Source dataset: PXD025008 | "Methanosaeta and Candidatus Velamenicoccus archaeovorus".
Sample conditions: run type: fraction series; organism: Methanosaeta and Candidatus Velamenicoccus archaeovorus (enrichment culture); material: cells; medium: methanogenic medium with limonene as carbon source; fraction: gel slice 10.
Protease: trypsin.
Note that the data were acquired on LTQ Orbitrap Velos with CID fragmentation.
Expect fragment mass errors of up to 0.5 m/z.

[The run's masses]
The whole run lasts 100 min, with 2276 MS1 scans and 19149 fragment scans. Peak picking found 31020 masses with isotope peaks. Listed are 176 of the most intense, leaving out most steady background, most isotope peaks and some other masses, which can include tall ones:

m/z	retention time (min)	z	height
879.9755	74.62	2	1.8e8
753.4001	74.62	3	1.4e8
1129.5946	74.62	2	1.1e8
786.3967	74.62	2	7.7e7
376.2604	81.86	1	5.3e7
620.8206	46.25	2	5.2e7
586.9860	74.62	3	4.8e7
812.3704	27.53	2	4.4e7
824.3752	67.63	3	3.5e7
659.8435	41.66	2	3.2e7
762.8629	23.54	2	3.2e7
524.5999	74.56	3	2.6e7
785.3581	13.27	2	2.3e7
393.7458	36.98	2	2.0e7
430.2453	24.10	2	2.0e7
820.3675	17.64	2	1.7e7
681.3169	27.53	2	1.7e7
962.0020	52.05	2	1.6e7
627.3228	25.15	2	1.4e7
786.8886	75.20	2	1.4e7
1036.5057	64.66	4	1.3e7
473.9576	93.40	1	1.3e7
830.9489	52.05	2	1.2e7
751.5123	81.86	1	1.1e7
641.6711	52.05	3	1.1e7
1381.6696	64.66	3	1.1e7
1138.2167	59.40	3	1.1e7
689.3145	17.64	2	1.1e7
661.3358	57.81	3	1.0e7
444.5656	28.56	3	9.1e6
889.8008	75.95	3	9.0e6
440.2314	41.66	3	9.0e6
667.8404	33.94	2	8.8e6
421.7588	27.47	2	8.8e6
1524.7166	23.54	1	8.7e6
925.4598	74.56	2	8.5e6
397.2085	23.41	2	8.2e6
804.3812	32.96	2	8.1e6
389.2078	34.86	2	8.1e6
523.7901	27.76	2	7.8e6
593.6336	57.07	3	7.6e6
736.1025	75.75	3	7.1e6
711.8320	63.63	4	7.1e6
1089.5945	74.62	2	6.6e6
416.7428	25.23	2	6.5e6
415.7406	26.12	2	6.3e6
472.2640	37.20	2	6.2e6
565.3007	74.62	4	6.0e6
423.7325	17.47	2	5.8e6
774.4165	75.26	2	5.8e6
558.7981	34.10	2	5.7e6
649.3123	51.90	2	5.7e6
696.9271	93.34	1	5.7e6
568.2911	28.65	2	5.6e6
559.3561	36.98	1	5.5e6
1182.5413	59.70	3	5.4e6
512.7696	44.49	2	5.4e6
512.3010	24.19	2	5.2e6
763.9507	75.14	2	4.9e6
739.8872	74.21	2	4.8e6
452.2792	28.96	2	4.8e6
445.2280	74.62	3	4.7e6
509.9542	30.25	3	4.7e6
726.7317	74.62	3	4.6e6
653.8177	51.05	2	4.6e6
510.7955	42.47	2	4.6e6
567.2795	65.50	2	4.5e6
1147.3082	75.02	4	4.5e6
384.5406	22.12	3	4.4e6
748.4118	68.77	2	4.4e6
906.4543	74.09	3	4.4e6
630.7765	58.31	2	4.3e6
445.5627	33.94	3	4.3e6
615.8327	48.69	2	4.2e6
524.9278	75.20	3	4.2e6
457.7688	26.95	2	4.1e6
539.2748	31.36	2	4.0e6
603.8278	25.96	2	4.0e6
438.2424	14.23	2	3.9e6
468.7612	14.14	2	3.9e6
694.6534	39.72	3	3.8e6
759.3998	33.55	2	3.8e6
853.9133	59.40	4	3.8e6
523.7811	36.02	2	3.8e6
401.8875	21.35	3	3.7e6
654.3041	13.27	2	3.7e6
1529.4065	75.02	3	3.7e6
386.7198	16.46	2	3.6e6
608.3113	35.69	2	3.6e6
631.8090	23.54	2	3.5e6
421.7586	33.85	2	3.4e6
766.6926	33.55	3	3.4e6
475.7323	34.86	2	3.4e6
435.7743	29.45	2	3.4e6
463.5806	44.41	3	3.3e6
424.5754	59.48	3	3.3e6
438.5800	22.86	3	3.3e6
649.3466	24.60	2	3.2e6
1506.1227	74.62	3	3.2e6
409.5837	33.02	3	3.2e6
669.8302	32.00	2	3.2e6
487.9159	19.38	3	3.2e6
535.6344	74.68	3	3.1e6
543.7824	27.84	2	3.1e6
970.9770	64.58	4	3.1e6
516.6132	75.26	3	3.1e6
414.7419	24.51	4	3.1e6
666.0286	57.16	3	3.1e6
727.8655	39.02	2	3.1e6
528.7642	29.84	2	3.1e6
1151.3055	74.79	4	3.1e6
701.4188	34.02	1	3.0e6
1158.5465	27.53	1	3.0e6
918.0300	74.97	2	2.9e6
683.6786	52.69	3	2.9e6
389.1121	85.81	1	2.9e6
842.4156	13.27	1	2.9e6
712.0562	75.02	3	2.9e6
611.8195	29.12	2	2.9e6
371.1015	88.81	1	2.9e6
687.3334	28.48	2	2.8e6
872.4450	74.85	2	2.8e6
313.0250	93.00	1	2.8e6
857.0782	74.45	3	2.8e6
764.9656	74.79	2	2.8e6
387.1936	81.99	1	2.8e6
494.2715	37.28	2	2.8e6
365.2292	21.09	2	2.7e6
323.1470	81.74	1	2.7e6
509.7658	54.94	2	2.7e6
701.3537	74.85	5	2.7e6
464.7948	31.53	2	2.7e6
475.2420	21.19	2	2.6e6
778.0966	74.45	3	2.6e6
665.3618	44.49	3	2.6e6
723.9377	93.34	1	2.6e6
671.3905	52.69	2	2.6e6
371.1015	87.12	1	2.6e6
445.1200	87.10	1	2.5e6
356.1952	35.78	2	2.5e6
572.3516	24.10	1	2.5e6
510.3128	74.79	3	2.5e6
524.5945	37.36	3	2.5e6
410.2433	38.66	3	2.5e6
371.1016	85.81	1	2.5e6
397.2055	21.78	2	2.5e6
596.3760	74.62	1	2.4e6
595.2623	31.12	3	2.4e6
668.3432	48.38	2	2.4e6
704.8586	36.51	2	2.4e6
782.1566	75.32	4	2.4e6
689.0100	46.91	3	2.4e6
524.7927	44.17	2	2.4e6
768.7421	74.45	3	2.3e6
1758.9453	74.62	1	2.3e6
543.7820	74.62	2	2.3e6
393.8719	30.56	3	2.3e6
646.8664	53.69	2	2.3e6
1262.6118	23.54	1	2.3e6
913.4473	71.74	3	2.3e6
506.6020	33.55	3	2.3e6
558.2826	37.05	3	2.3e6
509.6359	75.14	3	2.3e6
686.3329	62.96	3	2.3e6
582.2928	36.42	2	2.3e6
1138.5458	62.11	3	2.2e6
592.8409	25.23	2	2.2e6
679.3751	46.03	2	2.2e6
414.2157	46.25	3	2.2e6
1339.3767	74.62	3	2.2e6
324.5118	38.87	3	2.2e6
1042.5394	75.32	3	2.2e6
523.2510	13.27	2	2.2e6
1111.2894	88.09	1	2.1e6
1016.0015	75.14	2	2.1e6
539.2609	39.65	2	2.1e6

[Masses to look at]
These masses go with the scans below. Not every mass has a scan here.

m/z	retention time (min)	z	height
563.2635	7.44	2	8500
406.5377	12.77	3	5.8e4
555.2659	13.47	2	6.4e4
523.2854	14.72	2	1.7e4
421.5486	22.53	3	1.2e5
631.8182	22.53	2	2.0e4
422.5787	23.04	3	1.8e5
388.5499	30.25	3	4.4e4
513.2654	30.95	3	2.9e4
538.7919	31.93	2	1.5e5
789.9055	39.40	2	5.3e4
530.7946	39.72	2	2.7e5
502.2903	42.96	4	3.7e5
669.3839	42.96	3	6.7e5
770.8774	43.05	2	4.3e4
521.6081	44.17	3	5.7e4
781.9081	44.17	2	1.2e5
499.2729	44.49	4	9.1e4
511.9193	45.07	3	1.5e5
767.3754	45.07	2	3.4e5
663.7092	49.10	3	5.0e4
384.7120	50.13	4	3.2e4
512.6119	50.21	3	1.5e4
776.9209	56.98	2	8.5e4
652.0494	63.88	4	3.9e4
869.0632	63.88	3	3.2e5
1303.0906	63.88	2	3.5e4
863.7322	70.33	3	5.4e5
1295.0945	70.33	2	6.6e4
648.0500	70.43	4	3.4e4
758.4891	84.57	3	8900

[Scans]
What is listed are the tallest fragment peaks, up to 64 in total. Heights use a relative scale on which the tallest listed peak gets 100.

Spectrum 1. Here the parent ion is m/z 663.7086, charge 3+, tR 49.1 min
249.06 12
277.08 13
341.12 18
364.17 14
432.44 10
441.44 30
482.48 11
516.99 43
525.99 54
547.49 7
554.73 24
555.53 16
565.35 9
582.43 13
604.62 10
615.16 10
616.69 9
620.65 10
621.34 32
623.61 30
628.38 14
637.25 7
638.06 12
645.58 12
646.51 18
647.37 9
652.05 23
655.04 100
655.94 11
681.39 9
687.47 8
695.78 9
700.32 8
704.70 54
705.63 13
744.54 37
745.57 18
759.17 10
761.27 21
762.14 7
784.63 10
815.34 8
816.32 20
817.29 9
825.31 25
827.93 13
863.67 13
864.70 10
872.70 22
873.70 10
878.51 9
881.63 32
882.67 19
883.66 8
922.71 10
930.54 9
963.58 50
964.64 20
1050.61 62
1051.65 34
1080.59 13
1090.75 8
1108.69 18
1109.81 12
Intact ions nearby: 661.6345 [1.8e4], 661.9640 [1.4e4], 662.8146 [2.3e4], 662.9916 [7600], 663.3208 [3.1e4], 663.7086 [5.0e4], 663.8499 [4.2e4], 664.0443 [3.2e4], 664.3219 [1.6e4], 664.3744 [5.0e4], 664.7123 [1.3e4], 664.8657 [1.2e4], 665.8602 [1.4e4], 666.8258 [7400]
Leading candidate: KN(-17.03)DQIVTVGGIHGTIINVK (confidence 0.70) or something else (confidence 0.30)
Ion assignments: 687.47 y6, 744.54 y7, 881.63 y8, 604.62 y12²⁺, 655.04 y13²⁺, 704.70 y14²⁺, 761.27 y15²⁺, 825.31 y16²⁺, 621.34 y18³⁺, 582.43 b5, 681.39 b6, 623.61 b12²⁺, 652.05 b13²⁺, 759.17 b15²⁺, 872.70 b17²⁺, 565.35 b5-NH3, 441.44 b8²⁺ or y8²⁺, 554.73 b11²⁺ or y11²⁺, 1108.69 y11 or b11, 745.57 y7 isotope

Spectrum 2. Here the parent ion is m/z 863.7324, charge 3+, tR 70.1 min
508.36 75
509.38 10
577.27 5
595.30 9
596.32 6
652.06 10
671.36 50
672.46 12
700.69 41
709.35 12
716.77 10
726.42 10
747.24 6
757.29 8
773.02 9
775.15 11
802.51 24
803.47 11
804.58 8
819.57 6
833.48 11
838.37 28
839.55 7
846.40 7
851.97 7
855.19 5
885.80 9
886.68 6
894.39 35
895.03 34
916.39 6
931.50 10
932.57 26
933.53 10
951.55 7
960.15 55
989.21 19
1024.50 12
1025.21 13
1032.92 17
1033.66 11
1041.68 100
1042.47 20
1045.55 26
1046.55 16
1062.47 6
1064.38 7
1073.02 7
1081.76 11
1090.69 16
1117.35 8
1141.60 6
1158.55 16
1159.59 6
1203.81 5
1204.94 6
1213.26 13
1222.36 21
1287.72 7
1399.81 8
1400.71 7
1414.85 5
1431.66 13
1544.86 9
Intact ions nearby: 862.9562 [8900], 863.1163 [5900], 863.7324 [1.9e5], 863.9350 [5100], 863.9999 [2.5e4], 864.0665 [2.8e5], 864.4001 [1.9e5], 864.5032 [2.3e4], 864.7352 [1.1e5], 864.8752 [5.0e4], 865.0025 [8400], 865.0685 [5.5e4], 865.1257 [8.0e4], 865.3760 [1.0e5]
Leading candidate: ENLANALEGENFEINEMYPTYK (confidence 0.99)
Ion assignments: 508.36 y4, 671.36 y5, 802.51 y6, 931.50 y7, 1045.55 y8, 1158.55 y9, 1287.72 y10, 775.15 y12²⁺, 932.57 y15²⁺, 989.21 y16²⁺, 1081.76 y18²⁺, 1117.35 y19²⁺, 726.42 b7, 652.06 b12²⁺, 1431.66 b13, 716.77 b13²⁺, 1544.86 b14, 773.02 b14²⁺, 894.39 b16²⁺, 960.15 b17²⁺, 1222.36 b21²⁺, 1141.60 y9-NH3, 595.30 b6-H2O, 838.37 b8-NH3, 1213.26 b21-H2O²⁺, 1024.50 y17²⁺ or b10-NH3, 1041.68 b18²⁺ or b10, 509.38 y4 isotope, 672.46 y5 isotope, 803.47 y6 isotope, 1046.55 y8 isotope, 1159.59 y9 isotope

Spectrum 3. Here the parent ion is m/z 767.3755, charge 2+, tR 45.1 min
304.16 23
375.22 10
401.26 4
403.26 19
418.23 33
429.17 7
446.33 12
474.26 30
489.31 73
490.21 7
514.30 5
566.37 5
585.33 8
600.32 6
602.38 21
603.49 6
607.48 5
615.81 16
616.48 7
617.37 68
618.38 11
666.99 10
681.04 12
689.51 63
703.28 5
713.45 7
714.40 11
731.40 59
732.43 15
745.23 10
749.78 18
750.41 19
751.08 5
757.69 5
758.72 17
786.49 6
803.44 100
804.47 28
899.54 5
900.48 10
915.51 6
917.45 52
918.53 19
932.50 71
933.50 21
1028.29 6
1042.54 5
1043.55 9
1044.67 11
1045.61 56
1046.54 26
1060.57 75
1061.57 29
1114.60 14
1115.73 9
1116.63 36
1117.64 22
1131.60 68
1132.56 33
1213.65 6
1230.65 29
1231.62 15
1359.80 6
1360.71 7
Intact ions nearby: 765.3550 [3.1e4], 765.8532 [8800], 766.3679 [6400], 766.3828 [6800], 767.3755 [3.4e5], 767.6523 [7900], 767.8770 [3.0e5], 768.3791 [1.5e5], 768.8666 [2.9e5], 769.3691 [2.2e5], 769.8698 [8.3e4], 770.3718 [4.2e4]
Leading candidate: GVFVAQEWQANER (confidence 0.99)
Ion assignments: 418.23 y3, 489.31 y4, 617.37 y5, 803.44 y6, 932.50 y7, 1060.57 y8, 1131.60 y9, 566.37 y9²⁺, 615.81 y10²⁺, 689.51 y11²⁺, 403.26 b4, 474.26 b5, 602.38 b6, 731.40 b7, 917.45 b8, 1045.61 b9, 1116.63 b10, 401.26 y3-NH3, 600.32 y5-NH3, 786.49 y6-NH3, 915.51 y7-NH3, 1042.54 y8-H2O, 1043.55 y8-NH3, 1114.60 y9-NH3, 1360.71 y11-NH3, 585.33 b6-NH3, 713.45 b7-H2O, 714.40 b7-NH3, 899.54 b8-H2O, 900.48 b8-NH3, 375.22 a4, 446.33 a5, 304.16 y2 or b3, 1230.65 y10 or b11, 758.72 precursor-H2O²⁺, 490.21 y4 isotope, 603.49 b6 isotope, 618.38 y5 isotope, 732.43 b7 isotope, 804.47 y6 isotope, 918.53 b8 isotope, 933.50 y7 isotope, 1046.54 b9 isotope, 1061.57 y8 isotope, 1115.73 y9-NH3 isotope, 1117.64 b10 isotope, 1132.56 y9 isotope

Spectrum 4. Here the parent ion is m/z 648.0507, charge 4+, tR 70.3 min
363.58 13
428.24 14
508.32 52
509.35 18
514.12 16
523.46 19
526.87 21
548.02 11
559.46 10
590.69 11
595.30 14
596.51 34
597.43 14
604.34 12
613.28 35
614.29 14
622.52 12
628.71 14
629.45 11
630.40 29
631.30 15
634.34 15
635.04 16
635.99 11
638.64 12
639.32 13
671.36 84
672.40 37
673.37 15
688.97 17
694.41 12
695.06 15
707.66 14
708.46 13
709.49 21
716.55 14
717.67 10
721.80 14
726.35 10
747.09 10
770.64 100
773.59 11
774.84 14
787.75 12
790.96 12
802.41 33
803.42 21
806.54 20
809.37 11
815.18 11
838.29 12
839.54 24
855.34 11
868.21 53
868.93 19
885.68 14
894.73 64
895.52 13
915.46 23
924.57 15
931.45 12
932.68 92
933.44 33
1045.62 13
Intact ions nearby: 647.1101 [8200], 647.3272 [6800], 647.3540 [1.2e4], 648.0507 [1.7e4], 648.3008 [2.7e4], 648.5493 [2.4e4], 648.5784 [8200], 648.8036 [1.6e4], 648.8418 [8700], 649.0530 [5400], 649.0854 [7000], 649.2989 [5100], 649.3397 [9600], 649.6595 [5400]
Same neutral mass as scan 2, at another charge and at about the same time. Recurring here: that scan's b16²⁺, y4, y5, y6, y7, y8, y12²⁺ and y15²⁺.
Leading candidate: ENLANALEGENFEINEMYPTYK (confidence 0.99)
Ion assignments: 508.32 y4, 671.36 y5, 802.41 y6, 931.45 y7, 1045.62 y8, 774.84 y12²⁺, 839.54 y13²⁺, 868.21 y14²⁺, 932.68 y15²⁺, 428.24 b4, 613.28 b6, 726.35 b7, 855.34 b8, 716.55 b13²⁺, 894.73 b16²⁺, 595.30 b6-H2O, 509.35 y4 isotope, 614.29 b6 isotope, 672.40 y5 isotope, 803.42 y6 isotope

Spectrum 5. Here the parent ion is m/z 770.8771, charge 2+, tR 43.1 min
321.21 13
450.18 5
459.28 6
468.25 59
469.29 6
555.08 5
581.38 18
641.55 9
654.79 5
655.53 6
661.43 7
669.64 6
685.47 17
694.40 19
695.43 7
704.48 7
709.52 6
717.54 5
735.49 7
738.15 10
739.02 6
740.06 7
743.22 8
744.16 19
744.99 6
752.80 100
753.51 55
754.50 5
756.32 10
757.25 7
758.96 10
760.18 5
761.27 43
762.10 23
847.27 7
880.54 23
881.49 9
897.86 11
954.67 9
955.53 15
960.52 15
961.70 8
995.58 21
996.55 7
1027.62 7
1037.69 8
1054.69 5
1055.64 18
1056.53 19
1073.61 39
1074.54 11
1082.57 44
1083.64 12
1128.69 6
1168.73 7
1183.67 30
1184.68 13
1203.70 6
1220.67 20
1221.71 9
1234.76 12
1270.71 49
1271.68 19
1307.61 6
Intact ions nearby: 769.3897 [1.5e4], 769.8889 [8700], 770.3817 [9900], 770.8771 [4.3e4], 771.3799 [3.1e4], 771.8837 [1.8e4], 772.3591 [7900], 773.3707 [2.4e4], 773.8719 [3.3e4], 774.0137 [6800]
Leading candidate: GNVSTSDGELIFSSK (confidence 0.99)
Ion assignments: 321.21 y3, 468.25 y4, 581.38 y5, 694.40 y6, 880.54 y8, 995.58 y9, 1082.57 y10, 1183.67 y11, 1270.71 y12, 685.47 y13²⁺, 459.28 b5, 661.43 b7, 847.27 b9, 960.52 b10, 1073.61 b11, 1220.67 b12, 1307.61 b13, 1055.64 b11-H2O, 1056.53 b11-NH3, 1203.70 b12-NH3, 469.29 y4 isotope, 695.43 y6 isotope, 881.49 y8 isotope, 961.70 b10 isotope, 996.55 y9 isotope, 1074.54 b11 isotope, 1083.64 y10 isotope, 1184.68 y11 isotope, 1221.71 b12 isotope, 1271.68 y12 isotope

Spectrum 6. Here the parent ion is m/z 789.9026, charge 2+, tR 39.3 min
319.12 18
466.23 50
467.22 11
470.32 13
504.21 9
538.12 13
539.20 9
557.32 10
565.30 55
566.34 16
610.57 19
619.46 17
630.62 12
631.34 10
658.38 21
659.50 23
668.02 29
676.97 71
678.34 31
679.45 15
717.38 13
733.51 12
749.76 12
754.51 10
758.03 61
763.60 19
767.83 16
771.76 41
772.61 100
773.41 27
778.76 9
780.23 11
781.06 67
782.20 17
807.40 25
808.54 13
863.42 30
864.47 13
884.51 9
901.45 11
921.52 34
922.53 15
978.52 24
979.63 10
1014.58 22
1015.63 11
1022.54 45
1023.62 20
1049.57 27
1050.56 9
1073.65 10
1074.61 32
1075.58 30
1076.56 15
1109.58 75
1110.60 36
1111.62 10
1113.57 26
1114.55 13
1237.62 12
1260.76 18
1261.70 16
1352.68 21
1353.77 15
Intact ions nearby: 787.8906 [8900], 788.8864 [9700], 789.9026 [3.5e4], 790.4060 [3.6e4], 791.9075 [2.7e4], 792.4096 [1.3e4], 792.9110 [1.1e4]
Leading candidate: LLDQSTNEIVM(+15.99)TAK (confidence 0.99)
Ion assignments: 319.12 y3, 466.23 y4, 565.30 y5, 678.34 y6, 807.40 y7, 921.52 y8, 1022.54 y9, 1109.58 y10, 1237.62 y11, 619.46 y11²⁺, 1352.68 y12, 676.97 y12²⁺, 733.51 y13²⁺, 470.32 b4, 557.32 b5, 658.38 b6, 901.45 b8, 1014.58 b9, 1113.57 b10, 1260.76 b11, 884.51 b8-NH3, 781.06 precursor-H2O²⁺, 467.22 y4 isotope, 566.34 y5 isotope, 679.45 y6 isotope, 808.54 y7 isotope, 922.53 y8 isotope, 1015.63 b9 isotope, 1023.62 y9 isotope, 1110.60 y10 isotope, 1114.55 b10 isotope, 1261.70 b11 isotope, 1353.77 y12 isotope

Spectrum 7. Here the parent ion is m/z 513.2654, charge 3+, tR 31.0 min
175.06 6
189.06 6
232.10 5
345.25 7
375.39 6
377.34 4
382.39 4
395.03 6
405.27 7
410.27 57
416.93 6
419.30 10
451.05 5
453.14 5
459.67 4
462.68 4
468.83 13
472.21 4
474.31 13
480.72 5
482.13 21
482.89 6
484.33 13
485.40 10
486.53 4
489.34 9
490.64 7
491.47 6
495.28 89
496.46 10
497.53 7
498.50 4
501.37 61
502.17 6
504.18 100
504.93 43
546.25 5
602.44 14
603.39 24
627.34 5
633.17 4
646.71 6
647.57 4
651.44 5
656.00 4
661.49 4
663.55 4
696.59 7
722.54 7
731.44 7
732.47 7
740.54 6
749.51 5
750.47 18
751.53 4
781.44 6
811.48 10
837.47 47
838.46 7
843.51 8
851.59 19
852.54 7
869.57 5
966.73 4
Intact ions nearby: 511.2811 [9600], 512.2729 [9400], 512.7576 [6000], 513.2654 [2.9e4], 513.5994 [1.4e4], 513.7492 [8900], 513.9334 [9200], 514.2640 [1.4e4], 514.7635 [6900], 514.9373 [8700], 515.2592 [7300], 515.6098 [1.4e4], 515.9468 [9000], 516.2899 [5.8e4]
Leading candidate: GKVNFSSSELNEVK (confidence 0.90)
Ion assignments: 375.39 y3, 489.34 y4, 602.44 y5, 731.44 y6, 627.34 y11²⁺, 546.25 b5, 468.83 b9²⁺, 696.59 b13²⁺

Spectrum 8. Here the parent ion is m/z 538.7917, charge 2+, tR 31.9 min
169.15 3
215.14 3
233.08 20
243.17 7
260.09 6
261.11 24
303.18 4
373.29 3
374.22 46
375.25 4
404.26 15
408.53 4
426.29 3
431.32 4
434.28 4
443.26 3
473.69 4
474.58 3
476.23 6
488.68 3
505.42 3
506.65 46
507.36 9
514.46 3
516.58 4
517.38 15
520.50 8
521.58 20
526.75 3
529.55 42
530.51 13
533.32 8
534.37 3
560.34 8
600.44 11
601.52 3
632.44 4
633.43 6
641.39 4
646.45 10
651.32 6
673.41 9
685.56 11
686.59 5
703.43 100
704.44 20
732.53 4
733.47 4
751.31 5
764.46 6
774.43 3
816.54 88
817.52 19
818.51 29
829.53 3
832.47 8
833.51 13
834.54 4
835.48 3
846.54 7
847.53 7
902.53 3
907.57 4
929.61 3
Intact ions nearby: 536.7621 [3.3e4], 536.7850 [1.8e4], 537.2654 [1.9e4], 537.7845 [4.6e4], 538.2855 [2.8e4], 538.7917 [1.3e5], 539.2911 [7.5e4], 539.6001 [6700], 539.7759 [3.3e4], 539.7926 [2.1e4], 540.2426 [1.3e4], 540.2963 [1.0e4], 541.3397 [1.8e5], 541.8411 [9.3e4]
Leading candidate: M(+15.99)IIGEITQR (confidence 0.99)
Ion assignments: 303.18 y2, 404.26 y3, 517.38 y4, 646.45 y5, 703.43 y6, 816.54 y7, 929.61 y8, 261.11 b2, 374.22 b3, 431.32 b4, 560.34 b5, 673.41 b6, 774.43 b7, 902.53 b8, 243.17 b2-H2O, 233.08 a2, 529.55 precursor-H2O²⁺, 375.25 b3 isotope, 704.44 y6 isotope, 817.52 y7 isotope

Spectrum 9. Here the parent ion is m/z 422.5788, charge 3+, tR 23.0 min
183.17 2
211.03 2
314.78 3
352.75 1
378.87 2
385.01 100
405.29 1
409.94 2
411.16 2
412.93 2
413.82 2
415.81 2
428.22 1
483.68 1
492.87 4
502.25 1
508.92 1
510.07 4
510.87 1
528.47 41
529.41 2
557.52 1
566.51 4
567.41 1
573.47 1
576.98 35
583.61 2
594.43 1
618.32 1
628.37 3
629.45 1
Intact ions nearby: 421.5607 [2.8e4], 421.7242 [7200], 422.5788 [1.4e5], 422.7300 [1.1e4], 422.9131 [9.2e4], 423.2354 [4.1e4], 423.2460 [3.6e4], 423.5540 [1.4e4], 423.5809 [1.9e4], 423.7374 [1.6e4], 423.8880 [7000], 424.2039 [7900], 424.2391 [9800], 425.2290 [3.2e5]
Leading candidate: LPAEVKPEQVR (confidence 0.99)
Ion assignments: 628.37 y5, 314.78 y5²⁺, 492.87 y8²⁺, 528.47 y9²⁺, 576.98 y10²⁺, 385.01 y10³⁺, 211.03 b2, 510.07 b5, 629.45 y5 isotope

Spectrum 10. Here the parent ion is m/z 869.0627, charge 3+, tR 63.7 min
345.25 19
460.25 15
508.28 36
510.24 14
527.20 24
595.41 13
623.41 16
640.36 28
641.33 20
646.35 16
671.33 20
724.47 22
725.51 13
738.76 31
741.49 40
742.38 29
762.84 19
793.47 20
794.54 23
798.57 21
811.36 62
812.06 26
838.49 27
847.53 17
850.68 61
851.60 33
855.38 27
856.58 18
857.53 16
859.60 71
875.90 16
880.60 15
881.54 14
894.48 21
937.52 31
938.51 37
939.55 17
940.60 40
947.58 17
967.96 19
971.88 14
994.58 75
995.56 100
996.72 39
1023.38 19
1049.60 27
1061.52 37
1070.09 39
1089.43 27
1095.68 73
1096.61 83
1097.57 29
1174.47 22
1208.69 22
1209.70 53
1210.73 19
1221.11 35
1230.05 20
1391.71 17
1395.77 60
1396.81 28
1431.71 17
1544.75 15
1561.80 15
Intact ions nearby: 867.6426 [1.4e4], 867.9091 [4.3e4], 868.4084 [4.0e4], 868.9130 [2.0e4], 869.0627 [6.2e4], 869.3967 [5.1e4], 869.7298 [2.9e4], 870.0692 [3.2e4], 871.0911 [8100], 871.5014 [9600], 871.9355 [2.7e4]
Relative to scan 2, the neutral mass is about 15.99 Da heavier. Recurring here: that scan's b13, b14, y4 and y5. Moved by the same mass, divided by the ion's charge: that scan's b17²⁺ to 967.96, y7 to 947.58, y8 to 1061.52, y9 to 1174.47, y15²⁺ to 940.60.
Leading candidate: ENLANALEGENFEINEM(+15.99)YPTYK (confidence 0.99)
Ion assignments: 508.28 y4, 671.33 y5, 947.58 y7, 1061.52 y8, 1174.47 y9, 847.53 y13²⁺, 875.90 y14²⁺, 940.60 y15²⁺, 855.38 b8, 1431.71 b13, 1544.75 b14, 967.96 b17²⁺, 1049.60 b18²⁺, 595.41 b6-H2O, 1221.11 b21-H2O²⁺, 838.49 y13-H2O²⁺ or b8-NH3, 894.48 b16²⁺ or b9-H2O, 1023.38 b10-H2O or y17-H2O²⁺, 1089.43 y18²⁺ or b19-H2O²⁺

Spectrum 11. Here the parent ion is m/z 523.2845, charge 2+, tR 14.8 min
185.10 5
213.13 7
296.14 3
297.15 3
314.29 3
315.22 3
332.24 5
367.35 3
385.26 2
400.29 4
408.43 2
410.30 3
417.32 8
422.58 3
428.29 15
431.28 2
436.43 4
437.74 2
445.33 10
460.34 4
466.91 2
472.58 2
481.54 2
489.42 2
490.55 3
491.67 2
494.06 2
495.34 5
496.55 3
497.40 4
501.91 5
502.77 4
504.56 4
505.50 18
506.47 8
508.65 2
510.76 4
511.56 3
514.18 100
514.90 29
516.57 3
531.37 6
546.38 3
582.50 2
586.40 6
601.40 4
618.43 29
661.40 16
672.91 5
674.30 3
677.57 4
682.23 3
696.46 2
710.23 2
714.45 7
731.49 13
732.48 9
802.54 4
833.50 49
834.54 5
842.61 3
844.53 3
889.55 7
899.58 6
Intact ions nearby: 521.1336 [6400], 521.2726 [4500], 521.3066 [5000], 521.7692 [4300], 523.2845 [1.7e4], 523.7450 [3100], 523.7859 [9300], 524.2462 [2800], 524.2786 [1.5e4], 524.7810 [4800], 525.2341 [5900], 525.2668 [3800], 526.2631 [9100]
Leading candidate: GVSAISAQGQK (confidence 0.99)
Ion assignments: 332.24 y3, 460.34 y4, 531.37 y5, 618.43 y6, 731.49 y7, 802.54 y8, 889.55 y9, 445.33 y9²⁺, 428.29 b5, 586.40 b7, 899.58 b10, 314.29 y3-H2O, 601.40 y6-NH3, 297.15 b4-H2O, 410.30 b5-H2O, 497.40 b6-H2O, 696.46 b8-H2O, 400.29 a5, 514.18 precursor-H2O²⁺

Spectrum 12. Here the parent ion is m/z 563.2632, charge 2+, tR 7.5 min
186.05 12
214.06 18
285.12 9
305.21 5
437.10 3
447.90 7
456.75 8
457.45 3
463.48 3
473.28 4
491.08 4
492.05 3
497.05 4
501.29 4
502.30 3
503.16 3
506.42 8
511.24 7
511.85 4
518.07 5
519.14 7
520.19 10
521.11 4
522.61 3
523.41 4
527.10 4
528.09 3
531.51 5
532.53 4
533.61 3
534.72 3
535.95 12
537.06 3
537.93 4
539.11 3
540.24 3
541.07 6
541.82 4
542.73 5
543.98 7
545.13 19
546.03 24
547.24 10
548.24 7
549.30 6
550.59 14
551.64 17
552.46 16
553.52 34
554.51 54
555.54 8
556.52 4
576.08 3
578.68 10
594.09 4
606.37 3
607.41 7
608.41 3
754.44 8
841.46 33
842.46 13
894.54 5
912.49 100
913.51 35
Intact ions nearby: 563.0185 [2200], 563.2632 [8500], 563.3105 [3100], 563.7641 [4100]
Leading candidate: NVASM(+15.99)SGSASAK (confidence 0.99)
Ion assignments: 305.21 y3, 520.19 y6, 607.41 y7, 754.44 y8, 841.46 y9, 912.49 y10, 456.75 y10²⁺, 214.06 b2, 285.12 b3, 519.14 b5, 606.37 b6, 501.29 b5-H2O, 186.05 a2, 554.51 precursor-H2O²⁺, 521.11 y6 isotope, 608.41 y7 isotope, 842.46 y9 isotope, 913.51 y10 isotope

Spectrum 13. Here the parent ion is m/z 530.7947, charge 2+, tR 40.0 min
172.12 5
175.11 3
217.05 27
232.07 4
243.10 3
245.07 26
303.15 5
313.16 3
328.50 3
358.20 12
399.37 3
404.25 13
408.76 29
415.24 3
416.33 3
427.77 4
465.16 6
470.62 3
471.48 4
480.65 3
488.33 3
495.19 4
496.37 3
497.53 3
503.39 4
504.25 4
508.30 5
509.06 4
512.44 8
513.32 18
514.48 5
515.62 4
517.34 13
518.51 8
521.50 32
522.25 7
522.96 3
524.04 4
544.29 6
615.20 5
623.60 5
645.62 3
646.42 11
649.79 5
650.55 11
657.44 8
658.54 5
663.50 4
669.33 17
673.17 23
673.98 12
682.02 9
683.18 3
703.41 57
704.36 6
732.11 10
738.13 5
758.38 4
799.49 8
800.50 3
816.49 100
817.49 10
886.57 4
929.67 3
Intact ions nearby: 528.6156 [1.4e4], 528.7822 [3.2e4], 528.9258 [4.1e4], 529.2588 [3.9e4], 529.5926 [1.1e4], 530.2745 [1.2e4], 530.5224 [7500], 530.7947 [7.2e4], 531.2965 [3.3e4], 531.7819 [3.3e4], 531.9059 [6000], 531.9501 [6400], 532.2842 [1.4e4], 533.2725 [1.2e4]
Against scan 8, this peptide measures about 15.99 Da lighter. Shared peaks include scan 8's y2, y3, y4, y5, y6, y7 and y8. Moved by the same mass: that scan's b2 to 245.07, b3 to 358.20, b4 to 415.24, b5 to 544.29, b6 to 657.44.
Leading candidate: MIIGEITQR (confidence 0.99)
Ion assignments: 175.11 y1, 303.15 y2, 404.25 y3, 517.34 y4, 646.42 y5, 703.41 y6, 816.49 y7, 408.76 y7²⁺, 929.67 y8, 245.07 b2, 358.20 b3, 415.24 b4, 544.29 b5, 657.44 b6, 758.38 b7, 886.57 b8, 799.49 y7-NH3, 217.05 a2, 521.50 precursor-H2O²⁺, 658.54 b6 isotope, 704.36 y6 isotope, 800.50 y7-NH3 isotope, 817.49 y7 isotope

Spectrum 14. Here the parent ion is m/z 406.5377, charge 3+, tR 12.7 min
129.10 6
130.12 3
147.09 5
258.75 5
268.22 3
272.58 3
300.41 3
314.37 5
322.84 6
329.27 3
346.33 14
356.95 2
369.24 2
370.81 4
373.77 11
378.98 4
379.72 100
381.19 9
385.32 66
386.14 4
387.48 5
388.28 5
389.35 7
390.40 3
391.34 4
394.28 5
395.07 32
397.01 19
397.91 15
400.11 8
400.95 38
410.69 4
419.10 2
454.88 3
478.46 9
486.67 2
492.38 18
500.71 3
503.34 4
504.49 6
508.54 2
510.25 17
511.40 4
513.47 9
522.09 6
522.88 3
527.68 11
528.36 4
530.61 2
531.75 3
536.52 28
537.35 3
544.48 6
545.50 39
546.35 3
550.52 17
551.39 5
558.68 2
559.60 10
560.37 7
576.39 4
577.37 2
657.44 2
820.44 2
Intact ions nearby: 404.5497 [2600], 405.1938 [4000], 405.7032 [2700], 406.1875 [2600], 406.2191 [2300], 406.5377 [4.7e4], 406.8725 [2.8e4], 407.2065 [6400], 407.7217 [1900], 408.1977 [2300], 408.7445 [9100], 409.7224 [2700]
Leading candidate: KREFM(+15.99)EYAK (confidence 0.85) or something else (confidence 0.15)
Ion assignments: 147.09 y1, 381.19 y3, 510.25 y4, 657.44 y5, 329.27 y5²⁺, 545.50 y8²⁺, 527.68 b8-H2O²⁺ or b8-NH3²⁺, 536.52 b8²⁺ or y8-H2O²⁺, 400.95 precursor-H2O³⁺, 511.40 y4 isotope

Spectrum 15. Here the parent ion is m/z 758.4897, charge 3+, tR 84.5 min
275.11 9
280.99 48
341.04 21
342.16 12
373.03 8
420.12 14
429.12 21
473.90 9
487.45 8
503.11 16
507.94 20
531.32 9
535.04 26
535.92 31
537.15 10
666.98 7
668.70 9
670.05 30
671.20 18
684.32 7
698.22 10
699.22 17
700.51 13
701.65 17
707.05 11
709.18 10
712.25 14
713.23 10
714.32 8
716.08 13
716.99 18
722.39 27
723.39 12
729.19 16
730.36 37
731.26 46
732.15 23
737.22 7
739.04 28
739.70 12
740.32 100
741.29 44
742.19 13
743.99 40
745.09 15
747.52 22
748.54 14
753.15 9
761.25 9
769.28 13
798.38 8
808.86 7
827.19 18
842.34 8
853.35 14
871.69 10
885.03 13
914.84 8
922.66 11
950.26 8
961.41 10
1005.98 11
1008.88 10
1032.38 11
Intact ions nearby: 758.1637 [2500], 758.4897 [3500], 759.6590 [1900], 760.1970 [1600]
Leading candidate: unknown

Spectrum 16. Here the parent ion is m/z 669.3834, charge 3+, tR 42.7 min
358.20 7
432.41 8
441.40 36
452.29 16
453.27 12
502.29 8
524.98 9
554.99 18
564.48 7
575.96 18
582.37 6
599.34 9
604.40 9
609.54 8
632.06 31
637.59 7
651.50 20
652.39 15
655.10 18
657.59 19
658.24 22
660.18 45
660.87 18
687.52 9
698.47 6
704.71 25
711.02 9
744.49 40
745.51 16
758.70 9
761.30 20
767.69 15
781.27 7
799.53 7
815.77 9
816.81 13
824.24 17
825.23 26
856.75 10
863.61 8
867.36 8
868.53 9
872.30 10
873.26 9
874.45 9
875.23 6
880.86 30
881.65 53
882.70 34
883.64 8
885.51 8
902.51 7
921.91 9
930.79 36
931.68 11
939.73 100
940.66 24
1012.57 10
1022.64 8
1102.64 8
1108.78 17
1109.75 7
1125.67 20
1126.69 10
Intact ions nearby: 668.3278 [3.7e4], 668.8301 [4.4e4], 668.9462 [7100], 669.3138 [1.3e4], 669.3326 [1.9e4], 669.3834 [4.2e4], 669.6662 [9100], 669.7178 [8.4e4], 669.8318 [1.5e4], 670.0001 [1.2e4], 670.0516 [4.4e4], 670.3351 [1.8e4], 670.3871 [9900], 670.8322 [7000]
Leading candidate: KNDQIVTVGGIHGTIINVK (confidence 0.99)
Ion assignments: 687.52 y6, 744.49 y7, 881.65 y8, 441.40 y8²⁺, 1108.78 y11, 604.40 y12²⁺, 655.10 y13²⁺, 704.71 y14²⁺, 761.30 y15²⁺, 825.23 y16²⁺, 939.73 y18²⁺, 358.20 b3, 599.34 b5, 698.47 b6, 799.53 b7, 1012.57 b10, 1125.67 b11, 632.06 b12²⁺, 660.18 b13²⁺, 711.02 b14²⁺, 767.69 b15²⁺, 824.24 b16²⁺, 930.79 b18²⁺, 863.61 y8-H2O, 582.37 b5-NH3, 651.50 b13-H2O²⁺, 758.70 b15-H2O²⁺, 745.51 y7 isotope, 1109.75 y11 isotope, 1126.69 b11 isotope

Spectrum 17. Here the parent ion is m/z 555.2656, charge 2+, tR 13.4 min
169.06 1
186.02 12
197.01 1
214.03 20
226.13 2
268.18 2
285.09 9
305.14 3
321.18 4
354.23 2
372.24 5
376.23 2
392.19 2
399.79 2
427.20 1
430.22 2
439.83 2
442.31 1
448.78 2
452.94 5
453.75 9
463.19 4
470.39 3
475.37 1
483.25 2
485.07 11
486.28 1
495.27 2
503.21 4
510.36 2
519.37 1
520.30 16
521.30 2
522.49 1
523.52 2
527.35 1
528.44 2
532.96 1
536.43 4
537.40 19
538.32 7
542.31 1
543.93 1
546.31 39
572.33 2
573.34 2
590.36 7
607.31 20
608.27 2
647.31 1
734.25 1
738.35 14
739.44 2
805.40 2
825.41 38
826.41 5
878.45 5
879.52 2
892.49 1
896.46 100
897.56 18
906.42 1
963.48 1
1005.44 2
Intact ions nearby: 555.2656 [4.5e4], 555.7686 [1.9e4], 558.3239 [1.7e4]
Compared with scan 12, the neutral mass is about 16.00 Da lighter. The peaks in common include scan 12's b2, b3, y3, y6 and y7. Shifted by that mass, divided by the ion's charge: scan 12's y8 to 738.35, y9 to 825.41, y10 to 896.46, y10²⁺ to 448.78.
Leading candidate: NVASMSGSASAK (confidence 0.99)
Ion assignments: 305.14 y3, 463.19 y5, 520.30 y6, 607.31 y7, 738.35 y8, 825.41 y9, 896.46 y10, 448.78 y10²⁺, 214.03 b2, 285.09 b3, 372.24 b4, 805.40 b9, 878.45 y10-H2O, 354.23 b4-H2O, 186.02 a2, 546.31 precursor-H2O²⁺, 521.30 y6 isotope, 608.27 y7 isotope, 739.44 y8 isotope, 826.41 y9 isotope, 879.52 y10-H2O isotope, 897.56 y10 isotope

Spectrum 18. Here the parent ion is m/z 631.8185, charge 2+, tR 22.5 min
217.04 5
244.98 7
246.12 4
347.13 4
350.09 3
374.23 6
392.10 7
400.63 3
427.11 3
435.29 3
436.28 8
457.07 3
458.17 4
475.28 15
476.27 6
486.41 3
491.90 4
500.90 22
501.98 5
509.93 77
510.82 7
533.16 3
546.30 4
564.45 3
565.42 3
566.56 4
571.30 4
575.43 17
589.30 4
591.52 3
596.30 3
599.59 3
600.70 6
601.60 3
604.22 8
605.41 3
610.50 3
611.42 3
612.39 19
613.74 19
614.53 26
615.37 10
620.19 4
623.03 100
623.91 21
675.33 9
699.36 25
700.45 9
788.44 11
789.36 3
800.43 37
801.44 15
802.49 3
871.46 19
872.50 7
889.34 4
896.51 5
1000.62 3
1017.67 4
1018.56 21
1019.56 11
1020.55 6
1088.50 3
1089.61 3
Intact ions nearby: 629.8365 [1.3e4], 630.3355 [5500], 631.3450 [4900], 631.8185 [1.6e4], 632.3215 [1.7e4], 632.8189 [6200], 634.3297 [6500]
Leading candidate: LMFATSHTQAR (confidence 0.99)
Ion assignments: 475.28 y4, 612.39 y5, 699.36 y6, 800.43 y7, 871.46 y8, 1018.56 y9, 509.93 y9²⁺, 575.43 y10²⁺, 564.45 b5, 788.44 b7, 1088.50 b10, 458.17 y4-NH3, 546.30 b5-H2O, 435.29 a4, 436.28 y8²⁺ or b8-H2O²⁺, 500.90 y9-H2O²⁺ or b9-NH3²⁺, 623.03 precursor-H2O²⁺, 476.27 y4 isotope, 700.45 y6 isotope, 789.36 b7 isotope, 801.44 y7 isotope, 872.50 y8 isotope, 1019.56 y9 isotope

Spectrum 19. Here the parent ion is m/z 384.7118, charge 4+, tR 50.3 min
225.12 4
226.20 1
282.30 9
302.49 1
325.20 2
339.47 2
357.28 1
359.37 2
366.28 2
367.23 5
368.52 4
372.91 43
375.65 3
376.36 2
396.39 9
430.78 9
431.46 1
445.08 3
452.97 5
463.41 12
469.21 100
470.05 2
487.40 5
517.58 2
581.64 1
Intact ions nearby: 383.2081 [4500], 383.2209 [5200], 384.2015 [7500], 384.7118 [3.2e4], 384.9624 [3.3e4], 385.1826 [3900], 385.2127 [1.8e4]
Leading candidate: MDKQEIIDFIKR (confidence 0.99)
Ion assignments: 282.30 y4²⁺, 396.39 y6²⁺, 452.97 y7²⁺, 517.58 y8²⁺, 430.78 y10³⁺, 469.21 y11³⁺, 372.91 b6²⁺, 487.40 b8²⁺, 463.41 y11-NH3³⁺ or y11-H2O³⁺

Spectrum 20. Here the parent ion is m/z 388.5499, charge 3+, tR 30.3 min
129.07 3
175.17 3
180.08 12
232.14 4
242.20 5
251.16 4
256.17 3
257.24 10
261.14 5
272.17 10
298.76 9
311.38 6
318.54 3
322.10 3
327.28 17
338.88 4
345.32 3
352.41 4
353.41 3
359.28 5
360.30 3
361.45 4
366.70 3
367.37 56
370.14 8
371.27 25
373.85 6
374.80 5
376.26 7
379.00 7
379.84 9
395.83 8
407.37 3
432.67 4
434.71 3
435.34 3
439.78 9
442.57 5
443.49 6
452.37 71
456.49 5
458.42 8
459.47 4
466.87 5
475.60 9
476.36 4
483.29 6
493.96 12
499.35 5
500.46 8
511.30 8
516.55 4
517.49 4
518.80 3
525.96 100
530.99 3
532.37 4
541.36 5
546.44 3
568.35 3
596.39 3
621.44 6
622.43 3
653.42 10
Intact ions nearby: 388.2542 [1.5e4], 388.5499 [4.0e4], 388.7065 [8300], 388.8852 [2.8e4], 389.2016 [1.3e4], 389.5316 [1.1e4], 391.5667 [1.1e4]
Leading candidate: IM(+15.99)IHGPNLPR (confidence 0.99)
Ion assignments: 175.17 y1, 272.17 y2, 499.35 y4, 596.39 y5, 298.76 y5²⁺, 653.42 y6, 327.28 y6²⁺, 395.83 y7²⁺, 452.37 y8²⁺, 525.96 y9²⁺, 261.14 b2, 511.30 b4, 568.35 b5, 367.37 y3-H2O

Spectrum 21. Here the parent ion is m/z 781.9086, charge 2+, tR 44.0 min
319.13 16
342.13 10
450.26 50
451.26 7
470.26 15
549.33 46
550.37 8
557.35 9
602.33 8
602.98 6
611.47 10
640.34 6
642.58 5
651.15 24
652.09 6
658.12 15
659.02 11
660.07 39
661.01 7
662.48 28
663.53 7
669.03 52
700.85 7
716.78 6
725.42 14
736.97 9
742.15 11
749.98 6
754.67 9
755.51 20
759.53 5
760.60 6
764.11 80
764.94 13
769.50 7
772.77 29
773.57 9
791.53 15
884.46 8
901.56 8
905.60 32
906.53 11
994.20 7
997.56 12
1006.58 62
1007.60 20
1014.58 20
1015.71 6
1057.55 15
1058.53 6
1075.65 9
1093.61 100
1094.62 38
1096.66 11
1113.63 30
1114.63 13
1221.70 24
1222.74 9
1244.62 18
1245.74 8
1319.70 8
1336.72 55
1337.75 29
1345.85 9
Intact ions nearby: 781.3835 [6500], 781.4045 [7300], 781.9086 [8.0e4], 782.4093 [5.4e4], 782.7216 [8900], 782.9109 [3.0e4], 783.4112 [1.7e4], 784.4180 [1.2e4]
Relative to scan 6, this peptide measures about 15.99 Da lighter. Recurring here: scan 6's b4, b5, b8, b9, b10 and y3. Moved by the same mass: that scan's b11 to 1244.62, y4 to 450.26, y5 to 549.33, y6 to 662.48, y7 to 791.53.
Leading candidate: LLDQSTNEIVMTAK (confidence 0.99)
Ion assignments: 319.13 y3, 450.26 y4, 549.33 y5, 662.48 y6, 791.53 y7, 905.60 y8, 1006.58 y9, 1093.61 y10, 1221.70 y11, 611.47 y11²⁺, 1336.72 y12, 669.03 y12²⁺, 725.42 y13²⁺, 342.13 b3, 470.26 b4, 557.35 b5, 901.56 b8, 1014.58 b9, 1113.63 b10, 1244.62 b11, 1345.85 b12, 1075.65 y10-H2O, 602.33 y11-H2O²⁺, 1319.70 y12-NH3, 660.07 y12-H2O²⁺, 640.34 b6-H2O, 884.46 b8-NH3, 997.56 b9-NH3, 1096.66 b10-NH3, 772.77 precursor-H2O²⁺, 451.26 y4 isotope, 550.37 y5 isotope, 663.53 y6 isotope, 906.53 y8 isotope, 1007.60 y9 isotope, 1015.71 b9 isotope, 1094.62 y10 isotope, 1114.63 b10 isotope, 1222.74 y11 isotope, 1245.74 b11 isotope, 1337.75 y12 isotope

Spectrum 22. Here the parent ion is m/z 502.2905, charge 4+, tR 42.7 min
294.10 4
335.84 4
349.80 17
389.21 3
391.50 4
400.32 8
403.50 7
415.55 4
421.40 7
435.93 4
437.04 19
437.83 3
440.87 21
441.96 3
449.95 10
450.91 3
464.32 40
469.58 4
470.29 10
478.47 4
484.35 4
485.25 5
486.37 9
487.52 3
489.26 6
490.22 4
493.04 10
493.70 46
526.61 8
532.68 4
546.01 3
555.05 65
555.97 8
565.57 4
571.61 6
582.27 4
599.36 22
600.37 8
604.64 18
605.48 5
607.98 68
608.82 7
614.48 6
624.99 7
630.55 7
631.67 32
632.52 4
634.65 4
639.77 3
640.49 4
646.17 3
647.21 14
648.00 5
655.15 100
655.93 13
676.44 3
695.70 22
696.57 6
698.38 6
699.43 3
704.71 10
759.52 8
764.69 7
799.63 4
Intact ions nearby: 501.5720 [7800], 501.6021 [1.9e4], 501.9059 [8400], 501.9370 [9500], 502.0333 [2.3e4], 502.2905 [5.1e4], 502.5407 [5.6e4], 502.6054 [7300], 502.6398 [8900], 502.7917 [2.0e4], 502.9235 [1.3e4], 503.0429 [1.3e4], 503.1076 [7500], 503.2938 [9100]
The same neutral mass as scan 16, at another charge and at about the same time. Recurring here: scan 16's b5, b6, b12²⁺, y12²⁺, y13²⁺ and y14²⁺.
Leading candidate: KNDQIVTVGGIHGTIINVK (confidence 0.98)
Ion assignments: 526.61 y10²⁺, 555.05 y11²⁺, 604.64 y12²⁺, 655.15 y13²⁺, 437.04 y13³⁺, 704.71 y14²⁺, 486.37 b4, 599.36 b5, 698.38 b6, 349.80 b6²⁺, 400.32 b7²⁺, 449.95 b8²⁺, 631.67 b12²⁺, 440.87 b13³⁺ or b8-H2O²⁺, 487.52 b4 isotope, 600.37 b5 isotope, 699.43 b6 isotope

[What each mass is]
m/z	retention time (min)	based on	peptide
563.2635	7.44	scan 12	NVASM(+15.99)SGSASAK
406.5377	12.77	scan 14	KREFM(+15.99)EYAK
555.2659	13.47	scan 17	NVASMSGSASAK
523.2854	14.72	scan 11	GVSAISAQGQK
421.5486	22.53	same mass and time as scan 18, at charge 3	LMFATSHTQAR
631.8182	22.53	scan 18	LMFATSHTQAR
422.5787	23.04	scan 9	LPAEVKPEQVR
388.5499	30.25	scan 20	IM(+15.99)IHGPNLPR
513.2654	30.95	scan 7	GKVNFSSSELNEVK
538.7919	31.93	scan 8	M(+15.99)IIGEITQR
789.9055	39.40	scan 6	LLDQSTNEIVM(+15.99)TAK
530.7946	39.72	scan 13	MIIGEITQR
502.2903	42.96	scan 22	KNDQIVTVGGIHGTIINVK
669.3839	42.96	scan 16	KNDQIVTVGGIHGTIINVK
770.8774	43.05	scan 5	GNVSTSDGELIFSSK
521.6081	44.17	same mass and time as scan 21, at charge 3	LLDQSTNEIVMTAK
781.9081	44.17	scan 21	LLDQSTNEIVMTAK
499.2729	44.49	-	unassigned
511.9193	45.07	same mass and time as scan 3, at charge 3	GVFVAQEWQANER
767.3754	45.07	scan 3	GVFVAQEWQANER
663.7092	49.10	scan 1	KN(-17.03)DQIVTVGGIHGTIINVK (uncertain)
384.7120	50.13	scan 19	MDKQEIIDFIKR
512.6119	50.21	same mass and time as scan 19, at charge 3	MDKQEIIDFIKR
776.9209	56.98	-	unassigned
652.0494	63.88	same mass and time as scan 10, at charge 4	ENLANALEGENFEINEM(+15.99)YPTYK
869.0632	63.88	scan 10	ENLANALEGENFEINEM(+15.99)YPTYK
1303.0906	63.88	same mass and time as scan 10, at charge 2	ENLANALEGENFEINEM(+15.99)YPTYK
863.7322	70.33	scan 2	ENLANALEGENFEINEMYPTYK
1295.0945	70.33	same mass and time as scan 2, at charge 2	ENLANALEGENFEINEMYPTYK
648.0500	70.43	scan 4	ENLANALEGENFEINEMYPTYK
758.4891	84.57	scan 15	unassigned